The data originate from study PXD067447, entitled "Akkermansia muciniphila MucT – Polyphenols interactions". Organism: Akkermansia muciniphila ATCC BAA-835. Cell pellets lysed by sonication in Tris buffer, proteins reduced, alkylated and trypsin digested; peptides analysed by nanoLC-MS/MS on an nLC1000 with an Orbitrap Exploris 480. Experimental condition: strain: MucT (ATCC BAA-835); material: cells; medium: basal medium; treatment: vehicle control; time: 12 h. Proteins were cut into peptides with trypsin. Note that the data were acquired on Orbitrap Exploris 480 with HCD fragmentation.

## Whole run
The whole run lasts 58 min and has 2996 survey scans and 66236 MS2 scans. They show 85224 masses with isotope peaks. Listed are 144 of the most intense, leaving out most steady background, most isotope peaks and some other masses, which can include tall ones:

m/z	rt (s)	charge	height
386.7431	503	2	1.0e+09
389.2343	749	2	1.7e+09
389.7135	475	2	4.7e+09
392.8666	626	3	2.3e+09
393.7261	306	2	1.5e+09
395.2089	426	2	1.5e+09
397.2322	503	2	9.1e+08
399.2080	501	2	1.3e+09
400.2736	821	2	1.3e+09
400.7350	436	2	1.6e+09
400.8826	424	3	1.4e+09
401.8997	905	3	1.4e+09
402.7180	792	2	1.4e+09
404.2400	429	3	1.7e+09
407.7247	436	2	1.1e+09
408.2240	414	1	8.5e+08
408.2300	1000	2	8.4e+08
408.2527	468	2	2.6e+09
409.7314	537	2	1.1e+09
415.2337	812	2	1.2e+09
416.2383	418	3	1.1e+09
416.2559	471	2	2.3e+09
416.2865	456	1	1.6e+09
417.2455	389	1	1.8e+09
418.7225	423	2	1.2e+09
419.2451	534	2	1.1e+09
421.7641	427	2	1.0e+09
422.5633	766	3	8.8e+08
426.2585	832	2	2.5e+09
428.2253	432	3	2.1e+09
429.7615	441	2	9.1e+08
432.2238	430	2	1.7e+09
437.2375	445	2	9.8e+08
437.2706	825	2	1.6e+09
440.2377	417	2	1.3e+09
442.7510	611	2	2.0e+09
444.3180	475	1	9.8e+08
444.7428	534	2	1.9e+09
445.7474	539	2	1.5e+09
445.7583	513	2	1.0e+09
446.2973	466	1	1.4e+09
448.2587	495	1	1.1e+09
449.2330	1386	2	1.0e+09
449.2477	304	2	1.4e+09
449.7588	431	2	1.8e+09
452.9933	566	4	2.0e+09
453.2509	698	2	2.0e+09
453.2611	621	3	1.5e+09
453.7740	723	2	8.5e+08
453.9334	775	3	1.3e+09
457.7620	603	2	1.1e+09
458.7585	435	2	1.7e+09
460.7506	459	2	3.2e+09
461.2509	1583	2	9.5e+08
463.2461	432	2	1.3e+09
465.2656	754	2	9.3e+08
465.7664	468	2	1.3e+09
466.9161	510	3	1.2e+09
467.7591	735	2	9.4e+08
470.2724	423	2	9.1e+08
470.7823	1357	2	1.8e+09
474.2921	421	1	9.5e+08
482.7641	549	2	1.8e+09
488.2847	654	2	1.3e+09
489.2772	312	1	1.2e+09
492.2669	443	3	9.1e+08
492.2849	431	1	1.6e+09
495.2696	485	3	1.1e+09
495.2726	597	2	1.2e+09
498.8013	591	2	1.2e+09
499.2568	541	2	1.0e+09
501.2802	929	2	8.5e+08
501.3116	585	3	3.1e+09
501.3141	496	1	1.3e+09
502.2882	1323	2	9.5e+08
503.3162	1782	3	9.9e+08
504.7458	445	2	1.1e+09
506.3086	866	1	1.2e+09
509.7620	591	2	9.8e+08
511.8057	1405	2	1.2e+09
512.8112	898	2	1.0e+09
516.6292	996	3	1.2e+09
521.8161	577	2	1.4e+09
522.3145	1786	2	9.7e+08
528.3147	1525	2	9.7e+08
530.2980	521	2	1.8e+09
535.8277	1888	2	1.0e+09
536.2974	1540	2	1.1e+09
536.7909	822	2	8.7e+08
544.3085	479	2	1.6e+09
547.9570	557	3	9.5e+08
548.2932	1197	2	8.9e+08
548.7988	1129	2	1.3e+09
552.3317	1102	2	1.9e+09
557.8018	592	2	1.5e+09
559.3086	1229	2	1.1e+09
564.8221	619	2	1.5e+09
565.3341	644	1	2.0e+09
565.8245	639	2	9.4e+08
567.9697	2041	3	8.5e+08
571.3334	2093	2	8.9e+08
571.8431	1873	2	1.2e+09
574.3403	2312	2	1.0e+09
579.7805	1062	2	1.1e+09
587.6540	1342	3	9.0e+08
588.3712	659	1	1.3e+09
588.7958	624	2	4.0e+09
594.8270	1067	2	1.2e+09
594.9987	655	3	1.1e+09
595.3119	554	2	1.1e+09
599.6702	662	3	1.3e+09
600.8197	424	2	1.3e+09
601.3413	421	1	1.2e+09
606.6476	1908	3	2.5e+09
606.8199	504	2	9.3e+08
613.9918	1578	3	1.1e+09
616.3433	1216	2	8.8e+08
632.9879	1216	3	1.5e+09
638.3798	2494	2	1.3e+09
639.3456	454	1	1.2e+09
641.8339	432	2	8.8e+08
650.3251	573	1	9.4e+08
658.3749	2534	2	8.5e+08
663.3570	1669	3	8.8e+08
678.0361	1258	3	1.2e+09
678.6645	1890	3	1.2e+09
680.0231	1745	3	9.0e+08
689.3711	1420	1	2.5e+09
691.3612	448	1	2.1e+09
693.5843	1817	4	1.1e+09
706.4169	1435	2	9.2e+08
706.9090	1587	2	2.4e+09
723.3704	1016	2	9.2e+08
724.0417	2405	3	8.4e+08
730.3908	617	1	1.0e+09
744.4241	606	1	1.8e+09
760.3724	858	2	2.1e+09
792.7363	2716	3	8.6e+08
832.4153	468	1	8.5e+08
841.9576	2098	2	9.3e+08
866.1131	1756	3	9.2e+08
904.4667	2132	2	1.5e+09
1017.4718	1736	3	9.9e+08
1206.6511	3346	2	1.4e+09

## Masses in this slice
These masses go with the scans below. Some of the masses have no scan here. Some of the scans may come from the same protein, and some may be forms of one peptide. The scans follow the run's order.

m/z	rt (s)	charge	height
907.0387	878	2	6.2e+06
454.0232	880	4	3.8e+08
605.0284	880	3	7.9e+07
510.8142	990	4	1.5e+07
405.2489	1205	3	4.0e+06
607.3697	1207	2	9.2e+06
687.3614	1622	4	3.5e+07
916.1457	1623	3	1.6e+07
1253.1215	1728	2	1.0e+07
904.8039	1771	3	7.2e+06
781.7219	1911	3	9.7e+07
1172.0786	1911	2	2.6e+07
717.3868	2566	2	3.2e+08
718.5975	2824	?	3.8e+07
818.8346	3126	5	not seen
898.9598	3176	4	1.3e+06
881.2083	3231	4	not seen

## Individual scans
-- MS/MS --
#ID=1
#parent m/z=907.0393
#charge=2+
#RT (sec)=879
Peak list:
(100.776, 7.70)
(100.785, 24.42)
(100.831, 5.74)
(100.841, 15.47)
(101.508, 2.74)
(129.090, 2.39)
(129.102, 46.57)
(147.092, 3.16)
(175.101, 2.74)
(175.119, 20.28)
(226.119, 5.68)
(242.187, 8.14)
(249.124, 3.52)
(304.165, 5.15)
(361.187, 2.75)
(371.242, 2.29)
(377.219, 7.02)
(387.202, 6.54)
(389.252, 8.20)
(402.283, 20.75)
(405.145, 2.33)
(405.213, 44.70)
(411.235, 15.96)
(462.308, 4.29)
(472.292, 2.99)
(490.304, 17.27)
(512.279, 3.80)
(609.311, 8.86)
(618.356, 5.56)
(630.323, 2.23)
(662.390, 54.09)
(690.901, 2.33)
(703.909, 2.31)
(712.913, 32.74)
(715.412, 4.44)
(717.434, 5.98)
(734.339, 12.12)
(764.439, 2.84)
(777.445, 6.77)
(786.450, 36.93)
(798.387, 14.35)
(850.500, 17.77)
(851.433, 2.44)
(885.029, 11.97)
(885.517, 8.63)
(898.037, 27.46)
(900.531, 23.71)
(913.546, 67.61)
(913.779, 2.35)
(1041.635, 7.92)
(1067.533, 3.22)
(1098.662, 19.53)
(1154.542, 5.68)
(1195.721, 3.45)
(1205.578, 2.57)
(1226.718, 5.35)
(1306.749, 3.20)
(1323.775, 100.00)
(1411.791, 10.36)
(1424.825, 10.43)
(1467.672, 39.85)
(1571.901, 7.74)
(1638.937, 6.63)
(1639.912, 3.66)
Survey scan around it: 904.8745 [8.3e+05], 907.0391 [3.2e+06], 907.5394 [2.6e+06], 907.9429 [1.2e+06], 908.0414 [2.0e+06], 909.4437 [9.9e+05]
Matched peaks: 175.119 [y1], 402.283 [y3], 618.356 [y5], 717.434 [y6], 913.546 [y8], 1041.635 [y9], 1098.662 [y10], 1226.718 [y11], 1323.775 [y12], 662.390 [y12++], 1424.825 [y13], 712.913 [y13++], 1571.901 [y14], 786.450 [y14++], 850.500 [y15++], 242.187 [b2], 389.252 [b3], 490.304 [b4], 715.412 [b6], 900.531 [b8], 1195.721 [b11], 1411.791 [b13], 1638.937 [b15], 1306.749 [y12-NH3], 703.909 [y13-H2O++], 777.445 [y14-H2O++], 371.242 [b3-H2O], 472.292 [b4-H2O], 462.308 [a4], 898.037 [prec-H2O++], 226.119 [internal PQ], 249.124 [internal FT], 377.219 [internal KFT], 411.235 [internal PQGK]
Top candidate: IKFTPQGKPVVTDVKR, very high

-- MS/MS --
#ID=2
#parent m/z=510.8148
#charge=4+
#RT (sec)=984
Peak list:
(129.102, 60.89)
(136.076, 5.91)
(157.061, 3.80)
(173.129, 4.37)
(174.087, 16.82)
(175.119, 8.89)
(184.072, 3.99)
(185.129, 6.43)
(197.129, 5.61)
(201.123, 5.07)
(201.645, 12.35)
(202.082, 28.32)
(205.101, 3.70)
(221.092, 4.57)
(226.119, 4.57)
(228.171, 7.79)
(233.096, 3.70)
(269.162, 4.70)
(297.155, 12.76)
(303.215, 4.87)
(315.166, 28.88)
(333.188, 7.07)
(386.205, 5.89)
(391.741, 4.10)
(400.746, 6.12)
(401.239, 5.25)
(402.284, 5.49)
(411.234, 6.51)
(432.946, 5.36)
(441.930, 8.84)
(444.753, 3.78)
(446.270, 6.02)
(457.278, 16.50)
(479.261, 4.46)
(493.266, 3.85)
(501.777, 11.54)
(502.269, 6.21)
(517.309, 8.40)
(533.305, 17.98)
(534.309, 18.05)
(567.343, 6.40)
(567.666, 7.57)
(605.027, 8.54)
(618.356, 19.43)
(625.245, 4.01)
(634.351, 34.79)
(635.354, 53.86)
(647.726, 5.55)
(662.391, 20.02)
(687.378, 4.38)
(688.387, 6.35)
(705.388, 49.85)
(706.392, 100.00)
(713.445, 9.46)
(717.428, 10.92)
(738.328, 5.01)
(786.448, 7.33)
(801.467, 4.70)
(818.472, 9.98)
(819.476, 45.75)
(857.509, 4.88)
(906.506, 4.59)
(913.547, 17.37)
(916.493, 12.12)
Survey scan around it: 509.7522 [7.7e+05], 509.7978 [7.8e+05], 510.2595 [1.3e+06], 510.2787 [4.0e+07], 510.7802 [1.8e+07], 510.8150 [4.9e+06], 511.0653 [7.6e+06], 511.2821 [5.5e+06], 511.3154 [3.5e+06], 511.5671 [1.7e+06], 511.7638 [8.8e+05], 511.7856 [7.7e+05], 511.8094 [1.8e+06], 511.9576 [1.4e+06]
Against scan 1, the neutral mass is about 227.17 Da heavier. The peaks in common include scan 1's y1, y3, y5, y6, y8, y12++ and y14++.
Matched peaks: 175.119 [y1], 303.215 [y2], 402.284 [y3], 201.645 [y3++], 517.309 [y4], 618.356 [y5], 717.428 [y6], 913.547 [y8], 457.278 [y8++], 662.391 [y12++], 441.930 [y12+++], 786.448 [y14++], 605.027 [y16+++], 647.726 [y17+++], 228.171 [b2], 411.234 [internal PQGK]
Top candidate: VKIKFTPQGKPVVTDVKR, very high
Probably mixed in: NSLATSISAR, charge 2, m/z 510.28; its peaks: 202.082 [b2], 315.166 [b3], 333.188 [y3], 386.205 [b4], 446.270 [y4], 533.305 [y5], 634.351 [y6], 705.388 [y7], 818.472 [y8]

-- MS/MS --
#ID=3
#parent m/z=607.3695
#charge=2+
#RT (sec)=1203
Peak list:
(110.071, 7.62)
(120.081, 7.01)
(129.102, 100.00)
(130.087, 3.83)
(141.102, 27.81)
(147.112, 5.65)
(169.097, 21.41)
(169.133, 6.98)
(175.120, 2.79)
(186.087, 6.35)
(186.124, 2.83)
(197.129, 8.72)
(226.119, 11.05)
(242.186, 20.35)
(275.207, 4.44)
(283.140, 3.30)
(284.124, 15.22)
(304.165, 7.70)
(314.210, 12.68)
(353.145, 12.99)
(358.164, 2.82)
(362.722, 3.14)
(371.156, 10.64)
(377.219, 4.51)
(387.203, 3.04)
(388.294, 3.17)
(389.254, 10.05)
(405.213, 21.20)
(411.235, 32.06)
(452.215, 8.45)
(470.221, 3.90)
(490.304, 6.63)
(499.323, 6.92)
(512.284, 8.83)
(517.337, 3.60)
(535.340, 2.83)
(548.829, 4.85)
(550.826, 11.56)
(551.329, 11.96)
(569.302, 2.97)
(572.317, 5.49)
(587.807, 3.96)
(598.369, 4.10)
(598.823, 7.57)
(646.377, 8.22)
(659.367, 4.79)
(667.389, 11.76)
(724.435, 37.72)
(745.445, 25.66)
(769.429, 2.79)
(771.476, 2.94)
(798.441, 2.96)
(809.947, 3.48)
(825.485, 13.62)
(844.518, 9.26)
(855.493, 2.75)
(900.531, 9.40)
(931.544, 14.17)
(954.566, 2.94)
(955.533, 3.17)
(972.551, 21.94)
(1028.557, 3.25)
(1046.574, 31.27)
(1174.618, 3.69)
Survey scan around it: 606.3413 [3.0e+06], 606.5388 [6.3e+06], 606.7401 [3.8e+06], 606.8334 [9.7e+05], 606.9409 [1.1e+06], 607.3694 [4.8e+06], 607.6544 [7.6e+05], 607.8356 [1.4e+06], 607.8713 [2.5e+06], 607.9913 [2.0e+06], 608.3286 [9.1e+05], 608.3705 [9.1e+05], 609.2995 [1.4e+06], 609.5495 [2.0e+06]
Compared with scan 1, this peptide measures about 599.34 Da lighter. Shared peaks include scan 1's b2, b3, b4 and b8. Shifted by that mass, divided by the ion's charge: that scan's y8 to 314.210 (y3 here), y10 to 499.323 (y5 here), y12 to 724.435 (y7 here), y12++ to 362.722 (y7++ here), y13 to 825.485 (y8 here).
Matched peaks: 314.210 [y3], 499.323 [y5], 724.435 [y7], 362.722 [y7++], 825.485 [y8], 972.551 [y9], 550.826 [y10++], 242.186 [b2], 389.254 [b3], 490.304 [b4], 900.531 [b8], 548.829 [b10++], 955.533 [y9-NH3], 598.369 [prec-H2O++], 283.140 [internal PQG], 377.219 [internal KFT], 411.235 [internal PQGK], 120.081 [immonium F], 551.329 [y10++ 13C]
Top candidate: IKFTPQGKPVV, very high

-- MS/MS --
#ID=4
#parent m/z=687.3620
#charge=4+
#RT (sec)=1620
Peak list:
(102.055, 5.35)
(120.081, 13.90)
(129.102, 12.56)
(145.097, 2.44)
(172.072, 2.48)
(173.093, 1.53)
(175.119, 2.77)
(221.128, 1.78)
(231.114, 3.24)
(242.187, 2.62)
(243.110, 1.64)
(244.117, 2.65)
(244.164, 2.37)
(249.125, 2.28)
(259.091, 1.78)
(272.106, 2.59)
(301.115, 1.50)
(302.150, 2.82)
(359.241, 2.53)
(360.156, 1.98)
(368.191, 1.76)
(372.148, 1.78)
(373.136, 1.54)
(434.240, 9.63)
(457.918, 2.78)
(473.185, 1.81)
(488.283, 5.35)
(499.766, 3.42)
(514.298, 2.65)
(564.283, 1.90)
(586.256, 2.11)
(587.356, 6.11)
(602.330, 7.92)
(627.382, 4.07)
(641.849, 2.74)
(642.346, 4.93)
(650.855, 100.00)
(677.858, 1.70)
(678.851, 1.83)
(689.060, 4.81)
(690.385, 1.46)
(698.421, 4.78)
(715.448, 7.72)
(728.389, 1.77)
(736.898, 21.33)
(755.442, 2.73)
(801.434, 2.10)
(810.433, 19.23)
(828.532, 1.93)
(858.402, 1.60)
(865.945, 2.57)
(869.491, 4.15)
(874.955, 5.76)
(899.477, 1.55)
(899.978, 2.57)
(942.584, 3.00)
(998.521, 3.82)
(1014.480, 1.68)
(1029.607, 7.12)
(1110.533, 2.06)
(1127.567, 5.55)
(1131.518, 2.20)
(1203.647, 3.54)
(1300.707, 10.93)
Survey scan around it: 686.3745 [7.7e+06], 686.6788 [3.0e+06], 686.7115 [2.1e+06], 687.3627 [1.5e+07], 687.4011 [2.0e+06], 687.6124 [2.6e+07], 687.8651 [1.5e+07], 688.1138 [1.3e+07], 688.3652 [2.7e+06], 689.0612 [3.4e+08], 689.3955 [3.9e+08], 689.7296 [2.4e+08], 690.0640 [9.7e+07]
Matched peaks: 175.119 [y1], 359.241 [y3], 488.283 [y4], 587.356 [y5], 715.448 [y6], 828.532 [y7], 942.584 [y8], 1029.607 [y9], 1203.647 [y10], 602.330 [y10++], 1300.707 [y11], 650.855 [y11++], 434.240 [y11+++], 457.918 [y12+++], 736.898 [y13++], 810.433 [y14++], 874.955 [y15++], 242.187 [b2], 514.298 [b5], 627.382 [b6], 698.421 [b7], 755.442 [b8], 869.491 [b9], 998.521 [b10], 499.766 [b10++], 1127.567 [b11], 564.283 [b11++], 641.849 [y11-H2O++], 642.346 [y11-NH3++], 677.858 [y12-NH3++], 728.389 [y13-NH3++], 801.434 [y14-H2O++], 865.945 [y15-H2O++], 1110.533 [b11-NH3], 145.097 [internal TA-CO], 172.072 [internal GN], 173.093 [internal TA], 221.128 [internal FT-CO], 231.114 [internal FT-H2O], 243.110 [internal AGN], 249.125 [internal FT], 259.091 [internal EE], 272.106 [internal PC(pam)], 301.115 [internal GNE], 373.136 [internal NEE], 473.185 [internal PC(pam)SN], 102.055 [immonium E], 120.081 [immonium F]
Top candidate: LKNASLAGNEEFTAPC(pam)SNIKVEIAR, high

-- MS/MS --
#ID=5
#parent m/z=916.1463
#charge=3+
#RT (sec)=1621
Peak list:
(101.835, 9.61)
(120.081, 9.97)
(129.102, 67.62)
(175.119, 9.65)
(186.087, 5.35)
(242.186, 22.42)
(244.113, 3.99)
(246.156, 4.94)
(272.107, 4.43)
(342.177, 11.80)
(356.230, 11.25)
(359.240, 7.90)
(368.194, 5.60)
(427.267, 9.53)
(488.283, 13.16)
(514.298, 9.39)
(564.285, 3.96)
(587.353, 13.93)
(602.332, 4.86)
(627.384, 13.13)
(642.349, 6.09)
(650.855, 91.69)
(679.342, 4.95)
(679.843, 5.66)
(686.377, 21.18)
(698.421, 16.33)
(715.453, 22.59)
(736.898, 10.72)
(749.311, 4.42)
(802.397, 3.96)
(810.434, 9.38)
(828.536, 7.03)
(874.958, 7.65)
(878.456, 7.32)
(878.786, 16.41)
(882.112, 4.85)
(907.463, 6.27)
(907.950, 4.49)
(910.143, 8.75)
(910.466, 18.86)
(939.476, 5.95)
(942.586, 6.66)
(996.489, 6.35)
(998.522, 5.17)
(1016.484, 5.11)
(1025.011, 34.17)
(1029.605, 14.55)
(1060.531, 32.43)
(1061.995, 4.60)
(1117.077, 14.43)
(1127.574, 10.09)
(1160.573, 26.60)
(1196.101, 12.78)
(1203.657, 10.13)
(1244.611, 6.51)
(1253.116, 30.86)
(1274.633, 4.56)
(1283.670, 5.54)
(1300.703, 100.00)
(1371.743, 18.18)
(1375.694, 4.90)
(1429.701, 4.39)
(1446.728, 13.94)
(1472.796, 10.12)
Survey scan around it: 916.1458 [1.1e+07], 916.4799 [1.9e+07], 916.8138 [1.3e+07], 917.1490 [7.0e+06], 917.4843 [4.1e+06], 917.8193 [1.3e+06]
Same neutral mass as scan 4, in a different charge state and at about the same time. Recurring here: that scan's y9, y10, y10++, y11, y11++, y13++, y14++ and y15++.
Matched peaks: 175.119 [y1], 246.156 [y2], 359.240 [y3], 488.283 [y4], 587.353 [y5], 715.453 [y6], 828.536 [y7], 942.586 [y8], 1029.605 [y9], 1203.657 [y10], 602.332 [y10++], 1300.703 [y11], 650.855 [y11++], 1371.743 [y12], 686.377 [y12++], 1472.796 [y13], 736.898 [y13++], 810.434 [y14++], 874.958 [y15++], 939.476 [y16++], 996.489 [y17++], 1025.011 [y18++], 1060.531 [y19++], 1117.077 [y20++], 1160.573 [y21++], 1196.101 [y22++], 1253.116 [y23++], 878.456 [y24+++], 242.186 [b2], 356.230 [b3], 427.267 [b4], 514.298 [b5], 627.384 [b6], 698.421 [b7], 998.522 [b10], 1127.574 [b11], 564.285 [b11++], 1274.633 [b12], 1375.694 [b13], 1446.728 [b14], 1016.484 [b19++], 1283.670 [y11-NH3], 642.349 [y11-NH3++], 1244.611 [y23-NH3++], 679.342 [b13-H2O++], 679.843 [b13-NH3++], 1429.701 [b14-NH3], 910.143 [prec-H2O+++], 910.466 [prec-NH3+++], 186.087 [internal NA], 244.113 [internal PC(pam)-CO], 272.107 [internal PC(pam)], 120.081 [immonium F], 878.786 [y24+++ 13C]
Top candidate: LKNASLAGNEEFTAPC(pam)SNIKVEIAR, high

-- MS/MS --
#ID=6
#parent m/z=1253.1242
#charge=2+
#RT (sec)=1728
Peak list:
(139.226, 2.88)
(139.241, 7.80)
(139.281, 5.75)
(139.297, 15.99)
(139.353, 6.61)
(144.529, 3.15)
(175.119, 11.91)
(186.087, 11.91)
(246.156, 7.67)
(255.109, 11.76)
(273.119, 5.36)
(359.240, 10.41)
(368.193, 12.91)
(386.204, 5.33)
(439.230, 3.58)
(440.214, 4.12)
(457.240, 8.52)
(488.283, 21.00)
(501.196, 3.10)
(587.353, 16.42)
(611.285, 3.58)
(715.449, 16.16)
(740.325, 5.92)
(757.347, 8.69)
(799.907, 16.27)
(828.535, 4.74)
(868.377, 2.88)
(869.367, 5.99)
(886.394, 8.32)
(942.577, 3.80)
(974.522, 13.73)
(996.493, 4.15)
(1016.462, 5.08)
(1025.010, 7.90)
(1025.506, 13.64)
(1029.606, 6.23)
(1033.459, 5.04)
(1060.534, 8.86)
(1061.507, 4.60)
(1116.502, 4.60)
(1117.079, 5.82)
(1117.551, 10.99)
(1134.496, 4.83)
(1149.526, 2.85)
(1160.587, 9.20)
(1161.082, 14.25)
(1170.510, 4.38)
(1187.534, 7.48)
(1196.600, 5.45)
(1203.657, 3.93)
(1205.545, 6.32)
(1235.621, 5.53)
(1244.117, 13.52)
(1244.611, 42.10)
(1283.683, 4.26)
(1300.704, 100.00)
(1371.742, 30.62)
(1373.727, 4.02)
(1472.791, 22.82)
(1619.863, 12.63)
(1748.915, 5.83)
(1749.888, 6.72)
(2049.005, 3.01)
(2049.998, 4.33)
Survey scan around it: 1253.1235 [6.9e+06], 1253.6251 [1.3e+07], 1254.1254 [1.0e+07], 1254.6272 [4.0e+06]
Compared with scan 5, the neutral mass is about 241.18 Da lighter. Shared peaks include scan 5's y11, y12, y13, y17++, y18++, y19++, y20++ and y21++. Shifted by that mass: that scan's b4 to 186.087 (b2 here), b5 to 273.119 (b3 here), b6 to 386.204 (b4 here), b7 to 457.240 (b5 here), b10 to 757.347 (b8 here).
Matched peaks: 175.119 [y1], 246.156 [y2], 359.240 [y3], 488.283 [y4], 587.353 [y5], 715.449 [y6], 828.535 [y7], 942.577 [y8], 1029.606 [y9], 1203.657 [y10], 1300.704 [y11], 1371.742 [y12], 1472.791 [y13], 1619.863 [y14], 1748.915 [y15], 996.493 [y17++], 2049.005 [y18], 1025.010 [y18++], 1060.534 [y19++], 1117.079 [y20++], 1160.587 [y21++], 186.087 [b2], 273.119 [b3], 386.204 [b4], 457.240 [b5], 757.347 [b8], 886.394 [b9], 1033.459 [b10], 1134.496 [b11], 1205.545 [b12], 1283.683 [y11-NH3], 255.109 [b3-H2O], 368.193 [b4-H2O], 439.230 [b5-H2O], 440.214 [b5-NH3], 611.285 [b7-NH3], 740.325 [b8-NH3], 868.377 [b9-H2O], 869.367 [b9-NH3], 1116.502 [b11-H2O], 1187.534 [b12-H2O], 1244.117 [prec-H2O++], 1244.611 [prec-NH3++], 1025.506 [y18++ 13C], 1161.082 [y21++ 13C], 2049.998 [y18 13C]
Top candidate: NASLAGNEEFTAPC(pam)SNIKVEIAR, high

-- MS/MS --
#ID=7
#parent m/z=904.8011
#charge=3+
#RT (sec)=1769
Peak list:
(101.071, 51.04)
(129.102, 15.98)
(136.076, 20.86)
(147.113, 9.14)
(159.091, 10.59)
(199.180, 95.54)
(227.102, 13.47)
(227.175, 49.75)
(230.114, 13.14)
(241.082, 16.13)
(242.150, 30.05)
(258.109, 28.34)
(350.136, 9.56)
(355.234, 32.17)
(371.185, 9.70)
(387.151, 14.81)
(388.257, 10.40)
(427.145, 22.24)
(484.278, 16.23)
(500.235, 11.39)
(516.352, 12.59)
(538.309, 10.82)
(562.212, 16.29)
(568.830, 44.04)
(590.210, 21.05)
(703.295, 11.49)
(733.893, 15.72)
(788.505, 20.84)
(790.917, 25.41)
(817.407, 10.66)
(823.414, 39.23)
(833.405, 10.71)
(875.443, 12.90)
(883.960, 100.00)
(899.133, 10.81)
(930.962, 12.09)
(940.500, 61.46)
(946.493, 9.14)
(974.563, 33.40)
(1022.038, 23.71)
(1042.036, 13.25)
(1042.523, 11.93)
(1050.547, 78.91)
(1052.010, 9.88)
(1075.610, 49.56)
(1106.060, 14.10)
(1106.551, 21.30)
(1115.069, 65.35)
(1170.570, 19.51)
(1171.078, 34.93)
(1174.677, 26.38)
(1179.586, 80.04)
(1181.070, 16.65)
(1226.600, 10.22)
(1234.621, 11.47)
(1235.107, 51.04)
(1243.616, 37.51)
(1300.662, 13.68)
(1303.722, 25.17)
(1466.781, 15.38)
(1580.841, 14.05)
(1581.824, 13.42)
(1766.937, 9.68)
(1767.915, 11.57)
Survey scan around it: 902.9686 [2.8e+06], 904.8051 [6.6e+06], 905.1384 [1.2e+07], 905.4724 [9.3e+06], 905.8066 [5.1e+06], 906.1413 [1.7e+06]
Matched peaks: 147.113 [y1], 388.257 [y3], 516.352 [y4], 788.505 [y7], 974.563 [y9], 1075.610 [y10], 538.309 [y10++], 1174.677 [y11], 1303.722 [y12], 1466.781 [y13], 733.893 [y13++], 1580.841 [y14], 790.917 [y14++], 883.960 [y15++], 940.500 [y16++], 1022.038 [y17++], 1050.547 [y18++], 1115.069 [y19++], 1179.586 [y20++], 1243.616 [y21++], 227.175 [b2], 355.234 [b3], 484.278 [b4], 833.405 [b7], 946.493 [b8], 129.102 [y1-H2O], 875.443 [y15-NH3++], 1042.036 [y18-NH3++], 1106.060 [y19-H2O++], 1106.551 [y19-NH3++], 1170.570 [y20-H2O++], 1171.078 [y20-NH3++], 1234.621 [y21-H2O++], 1235.107 [y21-NH3++], 199.180 [a2], 899.133 [prec-NH3+++], 230.114 [internal QE-CO], 242.150 [internal LQ], 258.109 [internal QE], 350.136 [internal EGY], 387.151 [internal QEE], 500.235 [internal LQEE], 101.071 [immonium Q], 136.076 [immonium Y], 159.091 [immonium W]
Top candidate: ILQEEGYIWNYEVTGEGSKKQIK, very high

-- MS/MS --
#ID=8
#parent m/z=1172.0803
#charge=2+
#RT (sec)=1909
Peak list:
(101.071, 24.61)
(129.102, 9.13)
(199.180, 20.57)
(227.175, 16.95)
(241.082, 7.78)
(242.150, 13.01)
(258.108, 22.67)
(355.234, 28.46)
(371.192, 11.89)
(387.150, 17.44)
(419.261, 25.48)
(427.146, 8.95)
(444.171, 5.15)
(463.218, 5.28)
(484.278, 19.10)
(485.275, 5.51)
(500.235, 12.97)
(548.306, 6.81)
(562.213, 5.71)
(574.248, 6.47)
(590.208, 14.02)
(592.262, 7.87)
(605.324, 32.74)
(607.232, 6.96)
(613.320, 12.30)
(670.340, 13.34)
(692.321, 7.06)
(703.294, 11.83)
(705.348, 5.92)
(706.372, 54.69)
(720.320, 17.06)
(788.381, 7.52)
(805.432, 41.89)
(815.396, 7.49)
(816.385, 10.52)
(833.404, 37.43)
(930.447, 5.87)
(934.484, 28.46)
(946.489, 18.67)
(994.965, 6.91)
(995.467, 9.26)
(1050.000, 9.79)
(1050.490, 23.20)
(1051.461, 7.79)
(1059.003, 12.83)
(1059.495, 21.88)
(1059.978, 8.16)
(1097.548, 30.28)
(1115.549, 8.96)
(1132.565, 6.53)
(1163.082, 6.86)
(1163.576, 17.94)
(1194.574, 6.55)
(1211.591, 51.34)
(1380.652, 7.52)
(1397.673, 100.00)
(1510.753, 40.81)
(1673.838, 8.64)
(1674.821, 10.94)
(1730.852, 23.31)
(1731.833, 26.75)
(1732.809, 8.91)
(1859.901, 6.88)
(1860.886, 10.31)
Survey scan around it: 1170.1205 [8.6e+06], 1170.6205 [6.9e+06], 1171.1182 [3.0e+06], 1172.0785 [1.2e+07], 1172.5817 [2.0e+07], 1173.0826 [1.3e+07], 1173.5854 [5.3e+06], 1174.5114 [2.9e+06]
Relative to scan 7, the neutral mass is about 369.24 Da lighter. Shared peaks include scan 7's b2, b3, b4, b7 and b8. Moved by the same mass: that scan's y7 to 419.261 (y4 here), y9 to 605.324 (y6 here), y10 to 706.372 (y7 here), y12 to 934.484 (y9 here), y13 to 1097.548 (y10 here).
Matched peaks: 419.261 [y4], 548.306 [y5], 605.324 [y6], 706.372 [y7], 934.484 [y9], 1097.548 [y10], 1211.591 [y11], 1397.673 [y12], 1510.753 [y13], 1730.852 [y15], 930.447 [y16++], 994.965 [y17++], 1059.003 [y18++], 227.175 [b2], 355.234 [b3], 484.278 [b4], 613.320 [b5], 670.340 [b6], 833.404 [b7], 946.489 [b8], 1132.565 [b9], 129.102 [y1-H2O], 1194.574 [y11-NH3], 1380.652 [y12-NH3], 1050.000 [y18-H2O++], 1050.490 [y18-NH3++], 815.396 [b7-H2O], 816.385 [b7-NH3], 199.180 [a2], 1163.082 [prec-H2O++], 1163.576 [prec-NH3++], 242.150 [internal LQ], 258.108 [internal QE], 371.192 [internal LQE], 387.150 [internal QEE], 444.171 [internal QEEG], 463.218 [internal EGYI], 500.235 [internal LQEE], 101.071 [immonium Q], 995.467 [y17++ 13C]
Top candidate: ILQEEGYIWNYEVTGEGSKK, very high

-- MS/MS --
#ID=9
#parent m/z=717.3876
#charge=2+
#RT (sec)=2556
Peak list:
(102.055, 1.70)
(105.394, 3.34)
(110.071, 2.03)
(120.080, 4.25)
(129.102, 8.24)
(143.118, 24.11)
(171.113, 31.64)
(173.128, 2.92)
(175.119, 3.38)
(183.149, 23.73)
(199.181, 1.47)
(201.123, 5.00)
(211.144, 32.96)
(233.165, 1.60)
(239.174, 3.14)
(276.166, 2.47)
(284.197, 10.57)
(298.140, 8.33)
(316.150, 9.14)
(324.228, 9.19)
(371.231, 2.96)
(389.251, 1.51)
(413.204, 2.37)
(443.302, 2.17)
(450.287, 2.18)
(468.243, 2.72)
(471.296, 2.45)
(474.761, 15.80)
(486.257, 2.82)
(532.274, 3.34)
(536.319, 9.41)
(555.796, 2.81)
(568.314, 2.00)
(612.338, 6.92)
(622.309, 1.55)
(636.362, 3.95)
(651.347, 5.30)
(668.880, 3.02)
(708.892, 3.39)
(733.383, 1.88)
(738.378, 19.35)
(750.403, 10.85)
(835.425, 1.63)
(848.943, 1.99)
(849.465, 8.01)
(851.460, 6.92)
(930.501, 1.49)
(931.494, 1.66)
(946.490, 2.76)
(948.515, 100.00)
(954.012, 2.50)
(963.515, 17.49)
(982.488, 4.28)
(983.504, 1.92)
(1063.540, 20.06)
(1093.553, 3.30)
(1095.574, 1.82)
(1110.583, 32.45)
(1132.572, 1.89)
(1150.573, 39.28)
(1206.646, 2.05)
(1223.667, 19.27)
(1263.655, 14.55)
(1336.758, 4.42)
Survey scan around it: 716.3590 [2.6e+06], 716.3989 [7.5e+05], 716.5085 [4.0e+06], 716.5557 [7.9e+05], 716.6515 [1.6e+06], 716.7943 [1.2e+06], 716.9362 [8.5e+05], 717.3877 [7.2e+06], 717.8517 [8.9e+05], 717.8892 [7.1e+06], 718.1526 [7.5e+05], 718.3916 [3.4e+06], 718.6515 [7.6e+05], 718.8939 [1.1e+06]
Matched peaks: 175.119 [y1], 276.166 [y2], 389.251 [y3], 536.319 [y4], 651.347 [y5], 738.378 [y6], 851.460 [y7], 948.515 [y8], 474.761 [y8++], 1063.540 [y9], 532.274 [y9++], 1150.573 [y10], 1263.655 [y11], 171.113 [b2], 284.197 [b3], 371.231 [b4], 486.257 [b5], 930.501 [y8-H2O], 931.494 [y8-NH3], 1132.572 [y10-H2O], 468.243 [b5-H2O], 143.118 [a2], 173.128 [internal LS-CO], 183.149 [internal PI-CO], 201.123 [internal LS], 211.144 [internal PI], 298.140 [internal LSD-H2O], 316.150 [internal LSD], 413.204 [internal LSDP], 120.080 [immonium F]
Top candidate: AVLSDPISDFLTR, very high

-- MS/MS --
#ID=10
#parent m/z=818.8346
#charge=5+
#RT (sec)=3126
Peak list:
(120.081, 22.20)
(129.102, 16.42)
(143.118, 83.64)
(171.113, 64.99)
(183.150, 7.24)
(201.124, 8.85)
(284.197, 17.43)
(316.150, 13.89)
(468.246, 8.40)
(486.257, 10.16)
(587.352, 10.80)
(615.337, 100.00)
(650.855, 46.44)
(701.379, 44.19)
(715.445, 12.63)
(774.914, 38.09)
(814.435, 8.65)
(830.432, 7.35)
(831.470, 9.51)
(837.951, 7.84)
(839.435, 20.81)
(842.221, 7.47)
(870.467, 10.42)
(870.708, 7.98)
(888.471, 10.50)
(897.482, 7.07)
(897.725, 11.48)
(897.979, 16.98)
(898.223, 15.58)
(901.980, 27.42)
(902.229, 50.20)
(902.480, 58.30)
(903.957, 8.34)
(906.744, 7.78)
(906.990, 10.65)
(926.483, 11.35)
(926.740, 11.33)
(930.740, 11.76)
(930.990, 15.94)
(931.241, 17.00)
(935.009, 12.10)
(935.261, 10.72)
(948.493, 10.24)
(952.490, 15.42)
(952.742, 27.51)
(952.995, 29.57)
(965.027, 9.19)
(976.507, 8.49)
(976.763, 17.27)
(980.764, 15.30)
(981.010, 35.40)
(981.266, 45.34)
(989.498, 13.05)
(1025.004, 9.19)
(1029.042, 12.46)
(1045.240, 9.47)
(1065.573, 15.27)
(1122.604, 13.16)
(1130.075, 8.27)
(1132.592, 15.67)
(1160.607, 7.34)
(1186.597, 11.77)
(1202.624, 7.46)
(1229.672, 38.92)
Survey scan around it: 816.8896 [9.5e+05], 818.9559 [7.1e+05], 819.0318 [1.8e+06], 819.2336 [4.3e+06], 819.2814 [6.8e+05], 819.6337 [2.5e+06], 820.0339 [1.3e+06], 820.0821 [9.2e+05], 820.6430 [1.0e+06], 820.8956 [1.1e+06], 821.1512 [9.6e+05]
Compared with scan 9, the neutral mass is about 2656.38 Da heavier. Shared peaks include scan 9's b2, b3 and b5.
Matched peaks: 587.352 [y5], 715.445 [y6], 1229.672 [y11], 615.337 [y11++], 650.855 [y12++], 701.379 [y13++], 774.914 [y14++], 839.435 [y15++], 903.957 [y16++], 1025.004 [y19++], 171.113 [b2], 284.197 [b3], 486.257 [b5], 965.027 [b18++], 830.432 [y15-H2O++], 468.246 [b5-H2O], 143.118 [a2], 201.124 [internal LS], 316.150 [internal LSD], 120.081 [immonium F]
Top candidate: AVLSDPISDFLTRLKNASLAGNEEFTAPCSNIKVEIAR, high

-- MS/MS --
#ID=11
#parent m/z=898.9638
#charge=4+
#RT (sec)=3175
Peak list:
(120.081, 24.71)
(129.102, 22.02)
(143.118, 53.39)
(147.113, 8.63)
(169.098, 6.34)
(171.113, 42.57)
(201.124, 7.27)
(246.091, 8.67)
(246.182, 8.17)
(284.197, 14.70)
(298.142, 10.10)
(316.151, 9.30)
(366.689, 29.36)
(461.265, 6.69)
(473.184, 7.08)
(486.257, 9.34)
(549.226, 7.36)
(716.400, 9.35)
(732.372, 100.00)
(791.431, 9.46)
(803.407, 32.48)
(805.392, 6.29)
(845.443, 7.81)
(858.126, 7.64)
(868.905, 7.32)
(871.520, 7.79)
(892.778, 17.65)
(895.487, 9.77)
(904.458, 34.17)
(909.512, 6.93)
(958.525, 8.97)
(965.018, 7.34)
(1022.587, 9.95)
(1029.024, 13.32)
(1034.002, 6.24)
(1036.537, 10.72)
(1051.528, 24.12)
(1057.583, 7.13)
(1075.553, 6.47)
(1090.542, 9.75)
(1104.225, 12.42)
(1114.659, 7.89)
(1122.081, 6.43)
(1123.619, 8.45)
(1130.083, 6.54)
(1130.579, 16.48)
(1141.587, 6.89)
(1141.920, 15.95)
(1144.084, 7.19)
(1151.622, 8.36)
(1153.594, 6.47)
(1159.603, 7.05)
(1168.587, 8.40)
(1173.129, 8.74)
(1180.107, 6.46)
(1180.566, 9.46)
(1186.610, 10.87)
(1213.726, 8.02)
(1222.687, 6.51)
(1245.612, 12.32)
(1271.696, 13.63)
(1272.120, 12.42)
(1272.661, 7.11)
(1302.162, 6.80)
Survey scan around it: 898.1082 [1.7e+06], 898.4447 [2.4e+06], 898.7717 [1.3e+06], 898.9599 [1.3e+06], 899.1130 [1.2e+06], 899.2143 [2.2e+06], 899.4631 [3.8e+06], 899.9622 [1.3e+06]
Matched peaks: 147.113 [y1], 732.372 [y6], 366.689 [y6++], 803.407 [y7], 904.458 [y8], 1051.528 [y9], 1180.566 [y10], 1036.537 [y28+++], 1141.587 [y31+++], 171.113 [b2], 284.197 [b3], 486.257 [b5], 965.018 [b18++], 129.102 [y1-H2O], 143.118 [a2], 169.098 [internal AP], 201.124 [internal LS], 298.142 [internal LSD-H2O], 316.151 [internal LSD], 473.184 [internal PC(pam)SN], 120.081 [immonium F], 1141.920 [y31+++ 13C]
Top candidate: AVLSDPISDFLTRLKNASLAGNEEFTAPC(pam)SNIK, low

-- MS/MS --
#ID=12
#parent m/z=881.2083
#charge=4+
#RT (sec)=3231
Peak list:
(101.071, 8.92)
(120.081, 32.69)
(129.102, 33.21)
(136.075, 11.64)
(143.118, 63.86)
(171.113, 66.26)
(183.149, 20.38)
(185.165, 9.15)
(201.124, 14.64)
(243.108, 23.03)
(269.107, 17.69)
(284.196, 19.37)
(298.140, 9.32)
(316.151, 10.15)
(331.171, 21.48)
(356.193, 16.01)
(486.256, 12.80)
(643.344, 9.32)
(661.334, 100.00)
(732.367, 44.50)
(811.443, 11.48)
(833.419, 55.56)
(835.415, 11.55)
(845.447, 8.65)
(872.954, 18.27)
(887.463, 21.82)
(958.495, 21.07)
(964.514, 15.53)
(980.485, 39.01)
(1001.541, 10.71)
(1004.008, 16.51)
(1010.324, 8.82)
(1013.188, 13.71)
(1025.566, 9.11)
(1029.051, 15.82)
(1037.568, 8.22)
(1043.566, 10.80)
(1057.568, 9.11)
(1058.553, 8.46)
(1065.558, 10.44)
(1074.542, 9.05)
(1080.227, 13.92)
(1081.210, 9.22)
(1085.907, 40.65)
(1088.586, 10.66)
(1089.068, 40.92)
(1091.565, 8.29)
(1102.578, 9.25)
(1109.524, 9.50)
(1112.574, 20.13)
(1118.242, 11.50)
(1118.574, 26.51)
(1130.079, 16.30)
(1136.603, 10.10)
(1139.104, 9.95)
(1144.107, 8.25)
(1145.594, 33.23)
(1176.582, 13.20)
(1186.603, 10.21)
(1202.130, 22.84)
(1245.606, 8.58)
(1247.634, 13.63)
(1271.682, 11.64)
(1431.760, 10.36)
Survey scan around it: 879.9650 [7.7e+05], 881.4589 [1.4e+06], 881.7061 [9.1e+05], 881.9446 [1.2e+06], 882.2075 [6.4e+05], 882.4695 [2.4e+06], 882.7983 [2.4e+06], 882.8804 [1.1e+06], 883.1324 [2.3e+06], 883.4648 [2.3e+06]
Compared with scan 10, the neutral mass is about 568.33 Da lighter. The peaks in common include that scan's b2, b3 and b5. Moved by the same mass, divided by the ion's charge: that scan's y11 to 661.334 (y6 here), y11++ to 331.171 (y6++ here).
Matched peaks: 661.334 [y6], 331.171 [y6++], 732.367 [y7], 833.419 [y8], 980.485 [y9], 1109.524 [y10], 171.113 [b2], 284.196 [b3], 486.256 [b5], 129.102 [y1-H2O], 143.118 [a2], 243.108 [internal AGN], 298.140 [internal LSD-H2O], 316.151 [internal LSD], 356.193 [internal LAGN], 120.081 [immonium F]
Top candidate: AVLSDPISDFLTRLKNASLAGNEEFTAPCSNIK, high

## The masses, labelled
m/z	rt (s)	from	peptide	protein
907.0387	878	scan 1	IKFTPQGKPVVTDVKR	rpsH
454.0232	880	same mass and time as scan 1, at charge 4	IKFTPQGKPVVTDVKR	rpsH
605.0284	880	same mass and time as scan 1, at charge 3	IKFTPQGKPVVTDVKR	rpsH
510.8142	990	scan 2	VKIKFTPQGKPVVTDVKR	rpsH
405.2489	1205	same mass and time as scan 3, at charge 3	IKFTPQGKPVV	rpsH
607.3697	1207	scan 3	IKFTPQGKPVV	rpsH
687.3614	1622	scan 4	LKNASLAGNEEFTAPC(pam)SNIKVEIAR	rpsH
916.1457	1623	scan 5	LKNASLAGNEEFTAPC(pam)SNIKVEIAR	rpsH
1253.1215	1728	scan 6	NASLAGNEEFTAPC(pam)SNIKVEIAR	rpsH
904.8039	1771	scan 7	ILQEEGYIWNYEVTGEGSKKQIK	rpsH
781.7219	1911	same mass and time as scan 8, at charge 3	ILQEEGYIWNYEVTGEGSKK	rpsH
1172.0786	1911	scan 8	ILQEEGYIWNYEVTGEGSKK	rpsH
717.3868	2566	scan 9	AVLSDPISDFLTR	rpsH
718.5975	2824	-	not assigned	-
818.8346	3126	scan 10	AVLSDPISDFLTRLKNASLAGNEEFTAPCSNIKVEIAR	rpsH
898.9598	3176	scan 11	AVLSDPISDFLTRLKNASLAGNEEFTAPC(pam)SNIK (only a guess)	rpsH, if the peptide is right
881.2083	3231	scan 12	AVLSDPISDFLTRLKNASLAGNEEFTAPCSNIK	rpsH

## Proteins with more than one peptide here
- Scans 1, 2, 3, 4, 5, 6, 7, 8, 9, 10 and 12: 10 peptides of Small ribosomal subunit protein uS8 (rpsH, B2UQM4). These scans cover residues 2-80 of its 133 residues. Scan 11 may belong here too.